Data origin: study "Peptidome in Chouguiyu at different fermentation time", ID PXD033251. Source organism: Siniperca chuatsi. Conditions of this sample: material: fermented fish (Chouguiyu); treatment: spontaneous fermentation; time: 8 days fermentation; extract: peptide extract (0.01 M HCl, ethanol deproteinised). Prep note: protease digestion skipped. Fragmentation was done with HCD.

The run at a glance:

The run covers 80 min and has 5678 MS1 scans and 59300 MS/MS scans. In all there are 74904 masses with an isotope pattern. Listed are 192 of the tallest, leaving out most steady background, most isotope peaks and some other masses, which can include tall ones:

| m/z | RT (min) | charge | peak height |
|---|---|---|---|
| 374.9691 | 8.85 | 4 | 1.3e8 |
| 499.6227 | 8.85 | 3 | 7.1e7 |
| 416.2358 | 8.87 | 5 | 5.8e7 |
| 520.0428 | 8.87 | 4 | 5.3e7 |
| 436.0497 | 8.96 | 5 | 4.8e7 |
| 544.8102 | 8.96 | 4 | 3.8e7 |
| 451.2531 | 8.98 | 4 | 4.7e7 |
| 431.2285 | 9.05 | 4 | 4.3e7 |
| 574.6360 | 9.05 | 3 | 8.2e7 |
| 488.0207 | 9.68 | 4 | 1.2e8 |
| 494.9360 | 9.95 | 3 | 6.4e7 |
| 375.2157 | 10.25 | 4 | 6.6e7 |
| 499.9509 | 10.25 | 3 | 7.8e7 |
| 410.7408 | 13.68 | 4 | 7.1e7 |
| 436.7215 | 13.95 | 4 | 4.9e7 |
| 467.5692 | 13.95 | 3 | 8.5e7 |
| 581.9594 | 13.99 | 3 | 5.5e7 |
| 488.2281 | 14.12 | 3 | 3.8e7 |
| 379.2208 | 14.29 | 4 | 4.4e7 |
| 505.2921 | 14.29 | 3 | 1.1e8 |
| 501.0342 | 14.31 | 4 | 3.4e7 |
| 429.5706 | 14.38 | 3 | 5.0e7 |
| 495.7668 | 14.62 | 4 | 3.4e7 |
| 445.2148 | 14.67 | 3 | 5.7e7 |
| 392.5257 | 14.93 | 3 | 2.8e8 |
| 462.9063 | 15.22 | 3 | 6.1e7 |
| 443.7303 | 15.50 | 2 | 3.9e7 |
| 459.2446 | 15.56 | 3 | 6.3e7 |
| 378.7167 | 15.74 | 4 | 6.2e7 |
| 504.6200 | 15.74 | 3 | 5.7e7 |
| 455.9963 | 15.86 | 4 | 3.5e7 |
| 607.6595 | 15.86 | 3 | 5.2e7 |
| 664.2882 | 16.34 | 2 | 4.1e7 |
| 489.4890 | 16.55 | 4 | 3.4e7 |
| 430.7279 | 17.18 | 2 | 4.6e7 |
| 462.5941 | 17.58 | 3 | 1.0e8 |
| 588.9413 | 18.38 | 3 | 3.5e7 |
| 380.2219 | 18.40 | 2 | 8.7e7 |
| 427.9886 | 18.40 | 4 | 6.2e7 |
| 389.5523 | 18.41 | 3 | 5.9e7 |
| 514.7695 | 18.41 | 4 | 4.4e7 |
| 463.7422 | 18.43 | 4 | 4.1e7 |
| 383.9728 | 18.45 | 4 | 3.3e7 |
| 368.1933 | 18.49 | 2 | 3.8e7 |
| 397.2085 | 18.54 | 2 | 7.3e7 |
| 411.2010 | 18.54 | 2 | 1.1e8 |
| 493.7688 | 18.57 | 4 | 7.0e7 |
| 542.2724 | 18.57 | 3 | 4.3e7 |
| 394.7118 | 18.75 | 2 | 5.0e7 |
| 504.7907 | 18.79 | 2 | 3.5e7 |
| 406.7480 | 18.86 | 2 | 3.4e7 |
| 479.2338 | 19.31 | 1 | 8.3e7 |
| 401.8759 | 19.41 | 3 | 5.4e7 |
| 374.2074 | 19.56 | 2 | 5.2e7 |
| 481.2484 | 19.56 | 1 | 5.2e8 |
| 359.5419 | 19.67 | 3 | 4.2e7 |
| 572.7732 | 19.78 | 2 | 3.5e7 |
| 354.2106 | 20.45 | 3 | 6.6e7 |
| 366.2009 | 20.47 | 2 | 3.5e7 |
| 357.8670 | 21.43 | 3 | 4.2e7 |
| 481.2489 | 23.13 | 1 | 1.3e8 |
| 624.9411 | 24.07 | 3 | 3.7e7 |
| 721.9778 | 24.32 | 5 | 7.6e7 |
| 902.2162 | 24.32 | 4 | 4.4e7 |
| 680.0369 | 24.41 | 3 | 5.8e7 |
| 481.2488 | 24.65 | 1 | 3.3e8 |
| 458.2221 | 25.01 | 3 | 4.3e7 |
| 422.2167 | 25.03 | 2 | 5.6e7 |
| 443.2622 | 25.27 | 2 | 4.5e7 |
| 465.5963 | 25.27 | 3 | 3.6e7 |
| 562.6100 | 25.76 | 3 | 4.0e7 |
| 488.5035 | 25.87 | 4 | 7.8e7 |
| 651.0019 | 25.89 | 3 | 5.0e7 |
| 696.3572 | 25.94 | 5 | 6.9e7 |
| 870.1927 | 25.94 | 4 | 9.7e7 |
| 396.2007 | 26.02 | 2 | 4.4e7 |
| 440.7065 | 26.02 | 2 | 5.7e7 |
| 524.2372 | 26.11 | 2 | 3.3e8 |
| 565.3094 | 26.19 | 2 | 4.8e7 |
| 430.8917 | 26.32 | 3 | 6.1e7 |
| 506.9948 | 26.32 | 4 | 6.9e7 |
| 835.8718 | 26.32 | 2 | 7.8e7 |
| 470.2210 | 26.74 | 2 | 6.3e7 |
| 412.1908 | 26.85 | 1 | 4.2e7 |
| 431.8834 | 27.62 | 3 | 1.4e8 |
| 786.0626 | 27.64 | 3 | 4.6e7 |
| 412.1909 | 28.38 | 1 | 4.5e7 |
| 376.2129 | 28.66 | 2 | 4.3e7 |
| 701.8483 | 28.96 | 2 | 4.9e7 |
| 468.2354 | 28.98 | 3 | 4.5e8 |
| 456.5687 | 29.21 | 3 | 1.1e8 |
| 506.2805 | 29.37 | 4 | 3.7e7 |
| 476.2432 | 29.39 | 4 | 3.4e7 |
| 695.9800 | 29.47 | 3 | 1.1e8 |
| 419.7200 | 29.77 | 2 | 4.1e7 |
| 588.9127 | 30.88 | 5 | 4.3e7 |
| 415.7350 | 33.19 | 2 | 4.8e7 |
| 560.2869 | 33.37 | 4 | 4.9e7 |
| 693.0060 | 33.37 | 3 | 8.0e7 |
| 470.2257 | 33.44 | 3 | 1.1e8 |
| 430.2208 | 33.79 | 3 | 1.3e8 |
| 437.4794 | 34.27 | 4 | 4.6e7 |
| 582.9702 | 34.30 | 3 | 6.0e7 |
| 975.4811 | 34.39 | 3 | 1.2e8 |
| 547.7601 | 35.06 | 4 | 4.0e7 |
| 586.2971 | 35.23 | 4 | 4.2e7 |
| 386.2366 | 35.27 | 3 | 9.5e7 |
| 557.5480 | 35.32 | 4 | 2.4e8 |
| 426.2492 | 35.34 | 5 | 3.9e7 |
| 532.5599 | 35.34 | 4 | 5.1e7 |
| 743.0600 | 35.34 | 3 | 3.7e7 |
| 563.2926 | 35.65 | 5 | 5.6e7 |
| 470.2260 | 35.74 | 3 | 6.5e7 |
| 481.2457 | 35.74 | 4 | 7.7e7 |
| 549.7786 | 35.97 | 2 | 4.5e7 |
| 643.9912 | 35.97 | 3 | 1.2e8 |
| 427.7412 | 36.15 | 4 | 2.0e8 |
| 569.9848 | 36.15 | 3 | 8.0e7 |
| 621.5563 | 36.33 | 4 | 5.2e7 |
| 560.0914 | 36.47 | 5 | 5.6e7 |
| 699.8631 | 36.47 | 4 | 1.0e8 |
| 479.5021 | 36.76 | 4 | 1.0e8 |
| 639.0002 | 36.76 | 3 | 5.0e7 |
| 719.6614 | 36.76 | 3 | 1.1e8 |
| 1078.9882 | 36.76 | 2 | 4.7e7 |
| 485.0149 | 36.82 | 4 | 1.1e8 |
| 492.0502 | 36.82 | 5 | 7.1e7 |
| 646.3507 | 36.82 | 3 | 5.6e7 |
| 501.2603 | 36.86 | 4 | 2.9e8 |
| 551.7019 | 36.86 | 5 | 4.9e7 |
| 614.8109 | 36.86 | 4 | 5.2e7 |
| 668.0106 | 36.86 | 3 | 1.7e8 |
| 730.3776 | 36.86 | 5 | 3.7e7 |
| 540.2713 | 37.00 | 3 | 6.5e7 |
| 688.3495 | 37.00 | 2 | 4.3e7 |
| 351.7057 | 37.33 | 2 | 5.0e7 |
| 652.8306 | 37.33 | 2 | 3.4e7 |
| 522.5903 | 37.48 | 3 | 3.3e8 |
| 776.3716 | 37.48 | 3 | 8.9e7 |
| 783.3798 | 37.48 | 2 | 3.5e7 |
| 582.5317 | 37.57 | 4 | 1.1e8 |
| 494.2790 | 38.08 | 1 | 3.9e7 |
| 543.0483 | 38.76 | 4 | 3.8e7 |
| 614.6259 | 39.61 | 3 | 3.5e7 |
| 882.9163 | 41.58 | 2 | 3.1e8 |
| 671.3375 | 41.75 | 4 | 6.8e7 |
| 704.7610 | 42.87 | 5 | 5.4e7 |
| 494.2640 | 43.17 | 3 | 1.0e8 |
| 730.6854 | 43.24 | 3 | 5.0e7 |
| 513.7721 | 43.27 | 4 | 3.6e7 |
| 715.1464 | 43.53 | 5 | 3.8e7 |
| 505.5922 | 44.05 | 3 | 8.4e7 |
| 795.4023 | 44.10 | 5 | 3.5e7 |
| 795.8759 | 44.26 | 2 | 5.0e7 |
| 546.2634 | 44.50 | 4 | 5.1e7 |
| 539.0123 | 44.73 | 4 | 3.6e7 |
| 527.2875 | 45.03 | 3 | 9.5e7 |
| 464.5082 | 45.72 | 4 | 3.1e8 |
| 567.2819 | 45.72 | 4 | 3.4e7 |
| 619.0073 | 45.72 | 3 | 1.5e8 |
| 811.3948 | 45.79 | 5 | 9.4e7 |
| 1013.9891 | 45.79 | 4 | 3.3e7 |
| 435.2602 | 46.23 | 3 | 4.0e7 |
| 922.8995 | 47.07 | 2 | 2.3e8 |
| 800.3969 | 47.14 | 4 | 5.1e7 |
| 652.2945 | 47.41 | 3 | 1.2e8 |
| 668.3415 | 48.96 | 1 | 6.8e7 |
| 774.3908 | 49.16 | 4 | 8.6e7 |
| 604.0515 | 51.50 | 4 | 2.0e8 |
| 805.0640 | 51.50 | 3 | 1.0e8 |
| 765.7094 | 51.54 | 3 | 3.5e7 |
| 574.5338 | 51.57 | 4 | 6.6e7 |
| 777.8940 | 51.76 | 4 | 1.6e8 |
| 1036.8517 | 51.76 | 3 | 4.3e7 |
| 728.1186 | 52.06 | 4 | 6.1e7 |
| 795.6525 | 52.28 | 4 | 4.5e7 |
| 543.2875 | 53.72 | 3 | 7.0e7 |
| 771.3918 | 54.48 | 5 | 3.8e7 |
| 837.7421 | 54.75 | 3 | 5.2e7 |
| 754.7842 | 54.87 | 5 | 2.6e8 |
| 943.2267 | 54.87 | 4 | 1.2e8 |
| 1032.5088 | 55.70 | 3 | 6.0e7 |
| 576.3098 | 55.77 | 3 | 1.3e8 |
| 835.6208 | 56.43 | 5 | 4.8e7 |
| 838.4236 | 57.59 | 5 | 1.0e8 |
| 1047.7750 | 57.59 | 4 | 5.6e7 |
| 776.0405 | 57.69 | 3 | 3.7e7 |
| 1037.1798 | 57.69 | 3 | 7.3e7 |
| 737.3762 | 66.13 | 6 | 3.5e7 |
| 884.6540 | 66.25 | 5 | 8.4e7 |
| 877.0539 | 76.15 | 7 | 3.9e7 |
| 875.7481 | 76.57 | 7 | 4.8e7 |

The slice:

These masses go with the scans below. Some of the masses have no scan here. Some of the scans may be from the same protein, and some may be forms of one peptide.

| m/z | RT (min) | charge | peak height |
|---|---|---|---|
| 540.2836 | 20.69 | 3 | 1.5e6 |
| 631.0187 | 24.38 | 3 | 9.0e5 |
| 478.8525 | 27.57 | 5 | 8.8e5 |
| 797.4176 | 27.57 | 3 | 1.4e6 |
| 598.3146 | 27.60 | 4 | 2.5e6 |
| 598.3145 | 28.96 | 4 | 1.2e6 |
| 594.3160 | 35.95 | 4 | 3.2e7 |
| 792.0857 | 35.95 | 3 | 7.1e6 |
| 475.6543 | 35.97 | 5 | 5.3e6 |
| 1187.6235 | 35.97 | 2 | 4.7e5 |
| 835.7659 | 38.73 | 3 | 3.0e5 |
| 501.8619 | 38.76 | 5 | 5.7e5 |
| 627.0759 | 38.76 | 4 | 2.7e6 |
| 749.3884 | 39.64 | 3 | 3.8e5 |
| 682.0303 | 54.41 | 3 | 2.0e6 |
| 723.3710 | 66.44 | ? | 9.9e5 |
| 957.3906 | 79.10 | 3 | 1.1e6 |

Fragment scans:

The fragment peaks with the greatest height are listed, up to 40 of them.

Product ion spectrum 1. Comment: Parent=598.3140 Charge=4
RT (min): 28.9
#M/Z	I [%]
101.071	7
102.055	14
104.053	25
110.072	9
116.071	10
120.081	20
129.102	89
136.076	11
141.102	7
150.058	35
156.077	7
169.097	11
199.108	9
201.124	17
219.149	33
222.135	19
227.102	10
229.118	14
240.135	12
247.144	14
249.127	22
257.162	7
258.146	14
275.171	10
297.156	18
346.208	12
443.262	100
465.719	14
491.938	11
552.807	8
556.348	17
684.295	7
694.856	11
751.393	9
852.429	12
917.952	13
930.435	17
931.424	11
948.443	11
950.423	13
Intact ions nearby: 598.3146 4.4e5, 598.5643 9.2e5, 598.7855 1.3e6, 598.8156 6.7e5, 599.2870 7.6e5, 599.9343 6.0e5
Fragment ions: 101.071 = imm. Q, 102.055 = imm. E, 104.053 = imm. M, 129.102 = y1-H2O, 201.124 = a2, 222.135 = y4 2+, 229.118 = b2, 257.162 = y2-H2O, 258.146 = y2-NH3, 275.171 = y2, 297.156 = PAQ internal, 346.208 = y3, 443.262 = y4, 556.348 = y5, 694.856 = b12 2+, 751.393 = b13 2+, 852.429 = b15 2+, 917.952 = b16 2+
Peptide: VEM[Oxidation]EKKLEKGEAIDSMIPAQK (confidence 90%)
Protein: creatine kinase (C7ASM1, Siniperca chuatsi)

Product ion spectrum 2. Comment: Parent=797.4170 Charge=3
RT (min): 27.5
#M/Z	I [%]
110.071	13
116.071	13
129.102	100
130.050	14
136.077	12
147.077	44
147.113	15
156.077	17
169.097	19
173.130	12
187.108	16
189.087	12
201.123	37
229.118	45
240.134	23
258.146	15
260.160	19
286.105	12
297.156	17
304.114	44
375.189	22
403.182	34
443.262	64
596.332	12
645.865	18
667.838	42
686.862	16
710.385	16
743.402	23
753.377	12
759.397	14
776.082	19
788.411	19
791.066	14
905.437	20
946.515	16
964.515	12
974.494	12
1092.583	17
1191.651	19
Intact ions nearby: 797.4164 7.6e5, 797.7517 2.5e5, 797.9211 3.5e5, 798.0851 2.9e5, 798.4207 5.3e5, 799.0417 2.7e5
Fragment ions: 129.102 = y1-H2O, 147.113 = y1, 201.123 = a2, 229.118 = b2, 258.146 = y2-NH3, 297.156 = PAQ internal, 443.262 = y4, 686.862 = b12 2+, 743.402 = b13 2+, 776.082 = precursor-CH4SO 3+, 905.437 = y8, 974.494 = b17 2+
Peptide: VEMEKKLEKGEAIDSM[Oxidation]IPAQK (confidence 90%)
Protein: creatine kinase (C7ASM1, Siniperca chuatsi)

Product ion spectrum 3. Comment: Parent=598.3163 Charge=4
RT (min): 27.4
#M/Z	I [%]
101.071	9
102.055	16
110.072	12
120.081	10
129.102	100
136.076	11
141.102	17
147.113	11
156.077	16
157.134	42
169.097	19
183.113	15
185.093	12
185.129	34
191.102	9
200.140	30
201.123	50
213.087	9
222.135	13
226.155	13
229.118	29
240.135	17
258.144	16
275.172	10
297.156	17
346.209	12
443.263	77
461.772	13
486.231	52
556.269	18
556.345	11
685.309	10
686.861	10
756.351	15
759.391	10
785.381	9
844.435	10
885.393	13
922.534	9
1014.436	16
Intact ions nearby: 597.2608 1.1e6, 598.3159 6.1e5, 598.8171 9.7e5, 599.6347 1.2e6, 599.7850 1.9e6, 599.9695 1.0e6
The same neutral mass as scan 2, at another charge and at about the same time. Shared peaks include that scan's b2, b12 2+, y1 and y4.
Fragment ions: 101.071 = imm. Q, 102.055 = imm. E, 129.102 = y1-H2O, 147.113 = y1, 201.123 = a2, 222.135 = y4 2+, 229.118 = b2, 258.144 = y2-NH3, 275.172 = y2, 297.156 = PAQ internal, 346.209 = y3, 443.263 = y4, 556.345 = y5, 686.861 = b12 2+, 844.435 = b15 2+
Peptide: VEMEKKLEKGEAIDSM[Oxidation]IPAQK (confidence 85%)
Protein: creatine kinase (C7ASM1, Siniperca chuatsi)

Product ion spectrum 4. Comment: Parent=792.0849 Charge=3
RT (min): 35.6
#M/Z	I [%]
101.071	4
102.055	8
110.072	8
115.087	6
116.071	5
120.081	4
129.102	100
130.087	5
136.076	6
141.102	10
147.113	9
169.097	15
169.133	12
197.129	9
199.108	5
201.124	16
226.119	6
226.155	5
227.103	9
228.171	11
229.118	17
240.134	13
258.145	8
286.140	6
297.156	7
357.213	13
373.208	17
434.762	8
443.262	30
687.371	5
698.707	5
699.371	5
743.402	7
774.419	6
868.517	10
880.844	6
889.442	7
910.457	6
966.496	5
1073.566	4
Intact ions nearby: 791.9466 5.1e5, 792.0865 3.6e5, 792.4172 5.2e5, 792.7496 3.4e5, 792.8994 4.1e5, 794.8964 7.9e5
Against scan 1, this peptide measures about 15.99 Da lighter. The peaks in common include that scan's b2 and y4. Moved by the same mass, divided by the ion's charge: scan 1's b13 2+ to 743.402.
Fragment ions: 101.071 = imm. Q, 102.055 = imm. E, 129.102 = y1-H2O, 130.087 = y1-NH3, 147.113 = y1, 201.124 = a2, 229.118 = b2, 258.145 = y2-NH3, 297.156 = PAQ internal, 443.262 = y4, 743.402 = b13 2+, 774.419 = y7, 889.442 = y8, 966.496 = b17 2+, 1073.566 = y10
Peptide: VEMEKKLEKGEAIDSMIPAQK (confidence 90%)
Protein: creatine kinase (C7ASM1, Siniperca chuatsi)

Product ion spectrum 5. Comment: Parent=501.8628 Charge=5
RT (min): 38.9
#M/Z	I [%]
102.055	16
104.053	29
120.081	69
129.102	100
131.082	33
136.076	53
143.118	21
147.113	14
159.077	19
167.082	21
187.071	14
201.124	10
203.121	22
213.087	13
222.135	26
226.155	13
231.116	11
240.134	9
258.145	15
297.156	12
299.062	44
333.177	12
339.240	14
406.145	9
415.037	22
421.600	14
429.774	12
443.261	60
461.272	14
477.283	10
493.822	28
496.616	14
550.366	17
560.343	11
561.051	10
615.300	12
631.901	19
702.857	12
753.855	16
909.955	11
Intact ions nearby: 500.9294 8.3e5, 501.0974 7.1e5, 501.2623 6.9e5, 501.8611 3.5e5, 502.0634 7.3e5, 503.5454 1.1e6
Against scan 3, this peptide measures about 115.04 Da heavier. The peaks in common include that scan's y1, y4 and y4 2+.
Fragment ions: 102.055 = imm. E, 104.053 = imm. M, 129.102 = y1-H2O, 147.113 = y1, 203.121 = a2, 222.135 = y4 2+, 231.116 = b2, 258.145 = y2-NH3, 297.156 = PAQ internal, 443.261 = y4, 909.955 = b16 2+
Peptide: MVEMEKKLEKGEAIDSMIPAQK (confidence 60%)
Protein: creatine kinase (C7ASM1, Siniperca chuatsi), if the peptide is right

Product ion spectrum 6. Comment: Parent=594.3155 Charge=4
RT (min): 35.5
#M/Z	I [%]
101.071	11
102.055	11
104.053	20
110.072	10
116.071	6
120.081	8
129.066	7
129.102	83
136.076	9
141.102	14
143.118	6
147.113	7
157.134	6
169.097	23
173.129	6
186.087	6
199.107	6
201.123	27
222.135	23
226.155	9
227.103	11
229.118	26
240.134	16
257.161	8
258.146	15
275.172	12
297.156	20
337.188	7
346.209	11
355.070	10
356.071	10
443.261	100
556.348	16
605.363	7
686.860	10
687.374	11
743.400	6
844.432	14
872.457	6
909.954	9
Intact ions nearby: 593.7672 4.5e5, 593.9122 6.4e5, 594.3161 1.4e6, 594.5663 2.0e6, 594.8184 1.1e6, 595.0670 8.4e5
The same neutral mass as scan 4, at another charge and at about the same time. The peaks in common include scan 4's b2, b13 2+, y1 and y4.
Fragment ions: 101.071 = imm. Q, 102.055 = imm. E, 104.053 = imm. M, 129.102 = y1-H2O, 141.102 = PA-CO internal, 147.113 = y1, 169.097 = PA internal, 201.123 = a2, 222.135 = y4 2+, 229.118 = b2, 257.161 = y2-H2O, 258.146 = y2-NH3, 275.172 = y2, 297.156 = PAQ internal, 346.209 = y3, 443.261 = y4, 556.348 = y5, 686.860 = b12 2+, 743.400 = b13 2+, 844.432 = b15 2+, 909.954 = b16 2+
Peptide: VEMEKKLEKGEAIDSMIPAQK (confidence 90%)
Protein: creatine kinase (C7ASM1, Siniperca chuatsi)

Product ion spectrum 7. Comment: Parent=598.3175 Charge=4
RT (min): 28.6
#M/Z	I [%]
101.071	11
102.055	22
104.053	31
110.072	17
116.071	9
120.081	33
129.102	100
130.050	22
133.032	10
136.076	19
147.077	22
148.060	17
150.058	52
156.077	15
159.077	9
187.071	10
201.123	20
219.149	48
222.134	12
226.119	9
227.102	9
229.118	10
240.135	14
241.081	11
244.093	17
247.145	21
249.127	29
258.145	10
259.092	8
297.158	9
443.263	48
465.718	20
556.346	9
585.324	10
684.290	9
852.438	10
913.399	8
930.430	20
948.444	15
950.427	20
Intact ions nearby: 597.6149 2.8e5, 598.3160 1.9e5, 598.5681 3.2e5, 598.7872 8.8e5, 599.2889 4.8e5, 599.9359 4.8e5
Fragment ions: 101.071 = imm. Q, 102.055 = imm. E, 104.053 = imm. M, 129.102 = y1-H2O, 201.123 = a2, 222.134 = y4 2+, 229.118 = b2, 258.145 = y2-NH3, 443.263 = y4, 556.346 = y5, 852.438 = b15 2+
Peptide: VEM[Oxidation]EKKLEKGEAIDSMIPAQK (confidence 40%); VEMEKKLEKGEAIDSM[Oxidation]IPAQK (confidence 15%)
The peaks do not settle the modification site.
Protein: creatine kinase (C7ASM1, Siniperca chuatsi), if the peptide is right

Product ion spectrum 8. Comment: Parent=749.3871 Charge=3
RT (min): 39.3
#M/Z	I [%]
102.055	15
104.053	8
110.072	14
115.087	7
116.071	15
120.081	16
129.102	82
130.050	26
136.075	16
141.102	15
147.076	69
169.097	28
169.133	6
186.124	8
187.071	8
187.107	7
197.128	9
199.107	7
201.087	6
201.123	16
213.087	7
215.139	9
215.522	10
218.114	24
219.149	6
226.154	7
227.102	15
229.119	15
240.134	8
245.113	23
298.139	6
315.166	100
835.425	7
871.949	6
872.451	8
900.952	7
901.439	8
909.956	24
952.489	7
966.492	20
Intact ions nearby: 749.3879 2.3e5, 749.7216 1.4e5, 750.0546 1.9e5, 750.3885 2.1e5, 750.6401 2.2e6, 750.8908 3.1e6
Relative to scan 4, the neutral mass is about 128.09 Da lighter. Recurring here: scan 4's b2 and b17 2+. Moved by the same mass: that scan's y4 to 315.166 (y3 here).
Fragment ions: 102.055 = imm. E, 104.053 = imm. M, 130.050 = y1-NH3, 141.102 = PA-CO internal, 147.076 = y1, 169.097 = PA internal, 186.124 = KG internal, 187.071 = GE internal, 201.087 = y2-NH3, 201.123 = a2, 218.114 = y2, 229.119 = b2, 298.139 = y3-NH3, 315.166 = y3, 835.425 = b15-H2O 2+, 900.952 = b16-H2O 2+, 901.439 = b16-NH3 2+, 909.956 = b16 2+, 966.492 = b17 2+
Peptide: VEMEKKLEKGEAIDSMIPAQ (confidence 90%)
Protein: creatine kinase (C7ASM1, Siniperca chuatsi)

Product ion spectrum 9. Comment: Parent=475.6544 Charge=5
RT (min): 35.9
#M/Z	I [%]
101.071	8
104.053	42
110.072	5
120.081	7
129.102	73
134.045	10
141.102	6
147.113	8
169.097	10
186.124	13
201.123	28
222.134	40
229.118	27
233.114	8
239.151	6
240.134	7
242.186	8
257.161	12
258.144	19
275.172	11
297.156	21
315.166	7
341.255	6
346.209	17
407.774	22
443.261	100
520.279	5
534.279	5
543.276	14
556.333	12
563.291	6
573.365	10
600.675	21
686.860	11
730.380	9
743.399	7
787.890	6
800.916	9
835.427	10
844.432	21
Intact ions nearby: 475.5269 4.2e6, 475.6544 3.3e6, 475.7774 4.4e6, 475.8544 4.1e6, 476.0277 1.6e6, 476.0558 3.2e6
The same neutral mass as scan 6, at another charge and at about the same time. Shared peaks include that scan's b12 2+, b13 2+, b15 2+, y1, y2, y3, y4 and y4 2+.
Fragment ions: 101.071 = imm. Q, 104.053 = imm. M, 129.102 = y1-H2O, 141.102 = PA-CO internal, 147.113 = y1, 169.097 = PA internal, 186.124 = KG internal, 201.123 = a2, 222.134 = y4 2+, 229.118 = b2, 242.186 = KL internal, 257.161 = y2-H2O, 258.144 = y2-NH3, 275.172 = y2, 297.156 = PAQ internal, 315.166 = EKG internal, 346.209 = y3, 443.261 = y4, 534.279 = b14 3+, 563.291 = b15 3+, 686.860 = b12 2+, 743.399 = b13 2+, 800.916 = b14 2+, 835.427 = b15-H2O 2+, 844.432 = b15 2+
Peptide: VEMEKKLEKGEAIDSMIPAQK (confidence 90%)
Protein: creatine kinase (C7ASM1, Siniperca chuatsi)

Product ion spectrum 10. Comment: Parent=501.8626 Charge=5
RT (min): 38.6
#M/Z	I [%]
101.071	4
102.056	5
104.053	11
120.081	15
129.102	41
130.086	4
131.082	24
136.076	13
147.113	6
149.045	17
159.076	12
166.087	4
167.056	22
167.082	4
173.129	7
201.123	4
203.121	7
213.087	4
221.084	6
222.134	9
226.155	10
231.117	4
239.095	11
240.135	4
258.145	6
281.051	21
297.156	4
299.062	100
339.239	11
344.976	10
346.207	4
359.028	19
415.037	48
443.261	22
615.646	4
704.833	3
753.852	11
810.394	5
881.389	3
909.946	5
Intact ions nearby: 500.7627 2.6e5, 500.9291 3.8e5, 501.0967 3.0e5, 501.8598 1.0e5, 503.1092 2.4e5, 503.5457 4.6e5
Compared with scan 9, this peptide measures about 131.04 Da heavier. Shared peaks include that scan's y1, y3, y4 and y4 2+. Moved by the same mass, divided by the ion's charge: that scan's b15 2+ to 909.946 (b16 2+ here).
Fragment ions: 101.071 = imm. Q, 102.056 = imm. E, 104.053 = imm. M, 129.102 = y1-H2O, 130.086 = y1-NH3, 147.113 = y1, 203.121 = a2, 222.134 = y4 2+, 231.117 = b2, 258.145 = y2-NH3, 346.207 = y3, 443.261 = y4, 909.946 = b16 2+
Peptide: MVEMEKKLEKGEAIDSMIPAQK (confidence 60%)
Protein: creatine kinase (C7ASM1, Siniperca chuatsi), if the peptide is right

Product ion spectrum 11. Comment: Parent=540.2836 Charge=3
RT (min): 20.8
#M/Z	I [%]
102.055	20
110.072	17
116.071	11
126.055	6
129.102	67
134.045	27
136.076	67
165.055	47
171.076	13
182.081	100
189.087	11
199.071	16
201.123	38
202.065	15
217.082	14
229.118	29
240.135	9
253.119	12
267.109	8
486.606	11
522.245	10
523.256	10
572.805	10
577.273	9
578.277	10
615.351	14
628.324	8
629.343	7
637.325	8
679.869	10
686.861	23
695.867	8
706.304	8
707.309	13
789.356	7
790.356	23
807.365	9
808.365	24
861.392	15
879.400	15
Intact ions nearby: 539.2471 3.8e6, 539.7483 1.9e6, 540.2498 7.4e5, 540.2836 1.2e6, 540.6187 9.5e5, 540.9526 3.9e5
Fragment ions: 102.055 = imm. E, 134.045 = y1, 201.123 = a2, 229.118 = b2, 686.861 = b12 2+, 695.867 = y12 2+
Peptide: VEMEKKLEKGEAID (confidence 60%)
Protein: creatine kinase (C7ASM1, Siniperca chuatsi), if the peptide is right

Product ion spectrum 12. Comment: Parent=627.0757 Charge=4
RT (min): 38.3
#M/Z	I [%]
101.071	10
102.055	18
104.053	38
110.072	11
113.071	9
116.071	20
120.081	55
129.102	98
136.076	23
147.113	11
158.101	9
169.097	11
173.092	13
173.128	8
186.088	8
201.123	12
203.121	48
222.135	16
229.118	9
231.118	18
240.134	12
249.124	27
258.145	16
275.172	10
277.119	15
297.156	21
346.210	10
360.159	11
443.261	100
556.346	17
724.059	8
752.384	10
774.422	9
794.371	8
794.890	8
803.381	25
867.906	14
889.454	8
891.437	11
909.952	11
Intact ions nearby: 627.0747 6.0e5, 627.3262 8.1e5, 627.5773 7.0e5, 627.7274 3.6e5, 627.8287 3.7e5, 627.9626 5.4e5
Compared with scan 9, the neutral mass is about 131.04 Da heavier. Recurring here: scan 9's y1, y2, y3, y4 and y4 2+. Shifted by that mass, divided by the ion's charge: that scan's b2 to 360.159 (b3 here), b12 2+ to 752.384 (b13 2+ here), b15 2+ to 909.952 (b16 2+ here).
Fragment ions: 101.071 = imm. Q, 102.055 = imm. E, 104.053 = imm. M, 129.102 = y1-H2O, 147.113 = y1, 169.097 = PA internal, 201.123 = VE-CO internal, 203.121 = a2, 222.135 = y4 2+, 229.118 = VE internal, 231.118 = b2, 258.145 = y2-NH3, 275.172 = y2, 297.156 = PAQ internal, 346.210 = y3, 360.159 = b3, 443.261 = y4, 556.346 = y5, 752.384 = b13 2+, 774.422 = y7, 889.454 = y8, 909.952 = b16 2+
Peptide: MVEMEKKLEKGEAIDSMIPAQK (confidence 99%)
Protein: creatine kinase (C7ASM1, Siniperca chuatsi)

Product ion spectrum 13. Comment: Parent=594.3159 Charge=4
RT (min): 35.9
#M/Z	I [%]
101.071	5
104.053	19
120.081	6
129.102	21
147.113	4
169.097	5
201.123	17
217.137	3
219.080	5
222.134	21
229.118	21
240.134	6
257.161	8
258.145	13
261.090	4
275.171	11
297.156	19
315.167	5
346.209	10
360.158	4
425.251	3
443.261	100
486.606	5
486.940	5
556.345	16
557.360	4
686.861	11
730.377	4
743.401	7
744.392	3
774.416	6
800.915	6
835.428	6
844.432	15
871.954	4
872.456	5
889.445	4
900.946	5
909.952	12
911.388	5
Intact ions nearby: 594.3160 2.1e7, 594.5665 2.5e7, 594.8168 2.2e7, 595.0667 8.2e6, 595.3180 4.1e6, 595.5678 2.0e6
The same neutral mass as scan 9, at another charge and at about the same time. The peaks in common include scan 9's b13 2+, b14 2+, b15 2+, y1, y2, y3, y4 and y4 2+.
Fragment ions: 101.071 = imm. Q, 104.053 = imm. M, 129.102 = y1-H2O, 147.113 = y1, 169.097 = PA internal, 201.123 = a2, 219.080 = SM internal, 222.134 = y4 2+, 229.118 = b2, 257.161 = y2-H2O, 258.145 = y2-NH3, 261.090 = EM internal, 275.171 = y2, 297.156 = PAQ internal, 315.167 = EKG internal, 346.209 = y3, 360.158 = b3, 425.251 = y4-H2O, 443.261 = y4, 556.345 = y5, 686.861 = b12 2+, 743.401 = b13 2+, 774.416 = y7, 800.915 = b14 2+, 835.428 = b15-H2O 2+, 844.432 = b15 2+, 889.445 = y8, 900.946 = b16-H2O 2+, 909.952 = b16 2+
Peptide: VEMEKKLEKGEAIDSMIPAQK (confidence 99%)
Protein: creatine kinase (C7ASM1, Siniperca chuatsi)

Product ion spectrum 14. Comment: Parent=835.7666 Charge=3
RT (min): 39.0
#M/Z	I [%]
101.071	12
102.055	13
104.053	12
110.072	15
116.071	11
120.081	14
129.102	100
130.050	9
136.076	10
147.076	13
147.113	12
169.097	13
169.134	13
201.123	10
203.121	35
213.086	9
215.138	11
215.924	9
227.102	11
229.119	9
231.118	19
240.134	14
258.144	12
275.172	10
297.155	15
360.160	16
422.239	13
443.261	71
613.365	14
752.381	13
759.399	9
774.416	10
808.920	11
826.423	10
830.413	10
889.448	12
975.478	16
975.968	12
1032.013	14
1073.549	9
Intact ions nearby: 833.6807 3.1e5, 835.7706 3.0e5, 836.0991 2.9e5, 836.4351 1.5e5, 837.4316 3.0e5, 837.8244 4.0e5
Same neutral mass as scan 12, at another charge. Recurring here: scan 12's b2, b3, b13 2+, y1, y2, y4, y7 and y8.
Fragment ions: 101.071 = imm. Q, 102.055 = imm. E, 104.053 = imm. M, 129.102 = y1-H2O, 147.113 = y1, 169.097 = PA internal, 201.123 = VE-CO internal, 203.121 = a2, 229.119 = VE internal, 231.118 = b2, 258.144 = y2-NH3, 275.172 = y2, 297.155 = PAQ internal, 360.160 = b3, 443.261 = y4, 752.381 = b13 2+, 774.416 = y7, 808.920 = b14 2+, 889.448 = y8, 975.478 = b17 2+, 1032.013 = b18 2+, 1073.549 = y10
Peptide: MVEMEKKLEKGEAIDSMIPAQK (confidence 90%)
Protein: creatine kinase (C7ASM1, Siniperca chuatsi)

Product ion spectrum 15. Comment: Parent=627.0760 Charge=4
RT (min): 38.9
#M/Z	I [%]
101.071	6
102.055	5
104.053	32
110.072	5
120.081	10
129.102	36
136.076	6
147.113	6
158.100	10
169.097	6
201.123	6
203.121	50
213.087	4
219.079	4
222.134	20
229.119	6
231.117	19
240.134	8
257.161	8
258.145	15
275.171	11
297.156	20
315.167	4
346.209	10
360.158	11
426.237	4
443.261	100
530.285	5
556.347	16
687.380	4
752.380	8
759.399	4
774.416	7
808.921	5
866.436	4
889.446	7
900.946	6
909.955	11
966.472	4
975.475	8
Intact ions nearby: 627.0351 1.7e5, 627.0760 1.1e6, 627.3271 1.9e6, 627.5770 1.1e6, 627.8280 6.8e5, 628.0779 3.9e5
Same precursor as scan 12. Recurring here: that scan's y1, y2, y3, y4, y4 2+, y5, y7 and y8.
Fragment ions: 101.071 = imm. Q, 102.055 = imm. E, 104.053 = imm. M, 129.102 = y1-H2O, 147.113 = y1, 169.097 = PA internal, 201.123 = VE-CO internal, 203.121 = a2, 219.079 = SM internal, 222.134 = y4 2+, 229.119 = VE internal, 231.117 = b2, 257.161 = y2-H2O, 258.145 = y2-NH3, 275.171 = y2, 297.156 = PAQ internal, 315.167 = EKG internal, 346.209 = y3, 360.158 = b3, 426.237 = y4-NH3, 443.261 = y4, 556.347 = y5, 687.380 = y6, 752.380 = b13 2+, 774.416 = y7, 808.921 = b14 2+, 866.436 = b15 2+, 889.446 = y8, 900.946 = b16-H2O 2+, 909.955 = b16 2+, 966.472 = b17-H2O 2+, 975.475 = b17 2+
Peptide: MVEMEKKLEKGEAIDSMIPAQK (confidence 99%)
Protein: creatine kinase (C7ASM1, Siniperca chuatsi)

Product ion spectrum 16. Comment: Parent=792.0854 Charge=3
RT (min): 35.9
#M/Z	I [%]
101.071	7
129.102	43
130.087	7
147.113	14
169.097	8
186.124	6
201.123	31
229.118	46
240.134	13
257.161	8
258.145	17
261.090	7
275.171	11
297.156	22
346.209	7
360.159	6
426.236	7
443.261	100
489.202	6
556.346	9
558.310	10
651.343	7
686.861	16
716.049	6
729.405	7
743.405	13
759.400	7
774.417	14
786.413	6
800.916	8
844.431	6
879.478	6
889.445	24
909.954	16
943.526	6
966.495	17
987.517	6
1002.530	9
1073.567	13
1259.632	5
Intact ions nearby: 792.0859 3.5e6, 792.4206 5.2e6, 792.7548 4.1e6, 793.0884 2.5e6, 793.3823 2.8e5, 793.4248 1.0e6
Same neutral mass as scan 13, in a different charge state and at about the same time. Shared peaks include scan 13's b16 2+, y1, y2, y3, y4, y5, y7 and y8.
Fragment ions: 101.071 = imm. Q, 129.102 = y1-H2O, 130.087 = y1-NH3, 147.113 = y1, 169.097 = PA internal, 186.124 = KG internal, 201.123 = a2, 229.118 = b2, 257.161 = y2-H2O, 258.145 = y2-NH3, 261.090 = EM internal, 275.171 = y2, 297.156 = PAQ internal, 346.209 = y3, 360.159 = b3, 426.236 = y4-NH3, 443.261 = y4, 489.202 = b4, 556.346 = y5, 558.310 = b9 2+, 651.343 = b11 2+, 686.861 = b12 2+, 716.049 = y19 3+, 743.405 = b13 2+, 774.417 = y7, 786.413 = precursor-NH3 3+, 800.916 = b14 2+, 844.431 = b15 2+, 879.478 = y16 2+, 889.445 = y8, 909.954 = b16 2+, 943.526 = y17 2+, 966.495 = b17 2+, 987.517 = b8, 1002.530 = y9, 1073.567 = y10, 1259.632 = y12
Peptide: VEMEKKLEKGEAIDSMIPAQK (confidence 99%)
Protein: creatine kinase (C7ASM1, Siniperca chuatsi)

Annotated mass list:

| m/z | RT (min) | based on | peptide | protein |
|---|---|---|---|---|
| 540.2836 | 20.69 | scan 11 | VEMEKKLEKGEAID (uncertain) | creatine kinase (C7ASM1), if the peptide is right |
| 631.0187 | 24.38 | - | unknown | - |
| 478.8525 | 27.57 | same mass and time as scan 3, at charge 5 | VEMEKKLEKGEAIDSM[Oxidation]IPAQK | creatine kinase (C7ASM1) |
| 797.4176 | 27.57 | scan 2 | VEMEKKLEKGEAIDSM[Oxidation]IPAQK | creatine kinase (C7ASM1) |
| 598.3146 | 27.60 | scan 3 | VEMEKKLEKGEAIDSM[Oxidation]IPAQK | creatine kinase (C7ASM1) |
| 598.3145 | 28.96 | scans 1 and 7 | VEM[Oxidation]EKKLEKGEAIDSMIPAQK | creatine kinase (C7ASM1) |
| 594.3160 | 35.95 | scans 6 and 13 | VEMEKKLEKGEAIDSMIPAQK | creatine kinase (C7ASM1) |
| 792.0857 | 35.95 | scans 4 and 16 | VEMEKKLEKGEAIDSMIPAQK | creatine kinase (C7ASM1) |
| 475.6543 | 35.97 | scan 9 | VEMEKKLEKGEAIDSMIPAQK | creatine kinase (C7ASM1) |
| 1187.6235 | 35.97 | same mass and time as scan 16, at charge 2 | VEMEKKLEKGEAIDSMIPAQK | creatine kinase (C7ASM1) |
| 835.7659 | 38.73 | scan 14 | MVEMEKKLEKGEAIDSMIPAQK | creatine kinase (C7ASM1) |
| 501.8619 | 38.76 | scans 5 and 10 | MVEMEKKLEKGEAIDSMIPAQK (uncertain) | creatine kinase (C7ASM1), if the peptide is right |
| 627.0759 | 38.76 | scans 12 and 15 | MVEMEKKLEKGEAIDSMIPAQK | creatine kinase (C7ASM1) |
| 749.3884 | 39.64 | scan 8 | VEMEKKLEKGEAIDSMIPAQ | creatine kinase (C7ASM1) |
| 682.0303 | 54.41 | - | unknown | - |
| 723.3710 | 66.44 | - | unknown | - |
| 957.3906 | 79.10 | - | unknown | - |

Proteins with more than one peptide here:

- Scans 1, 2, 3, 4, 6, 8, 9, 12, 13, 14, 15 and 16: 3 peptides of creatine kinase (C7ASM1, Siniperca chuatsi). These scans cover residues 360-381 of its 381 residues. Scans 5, 7, 10 and 11 may belong here too.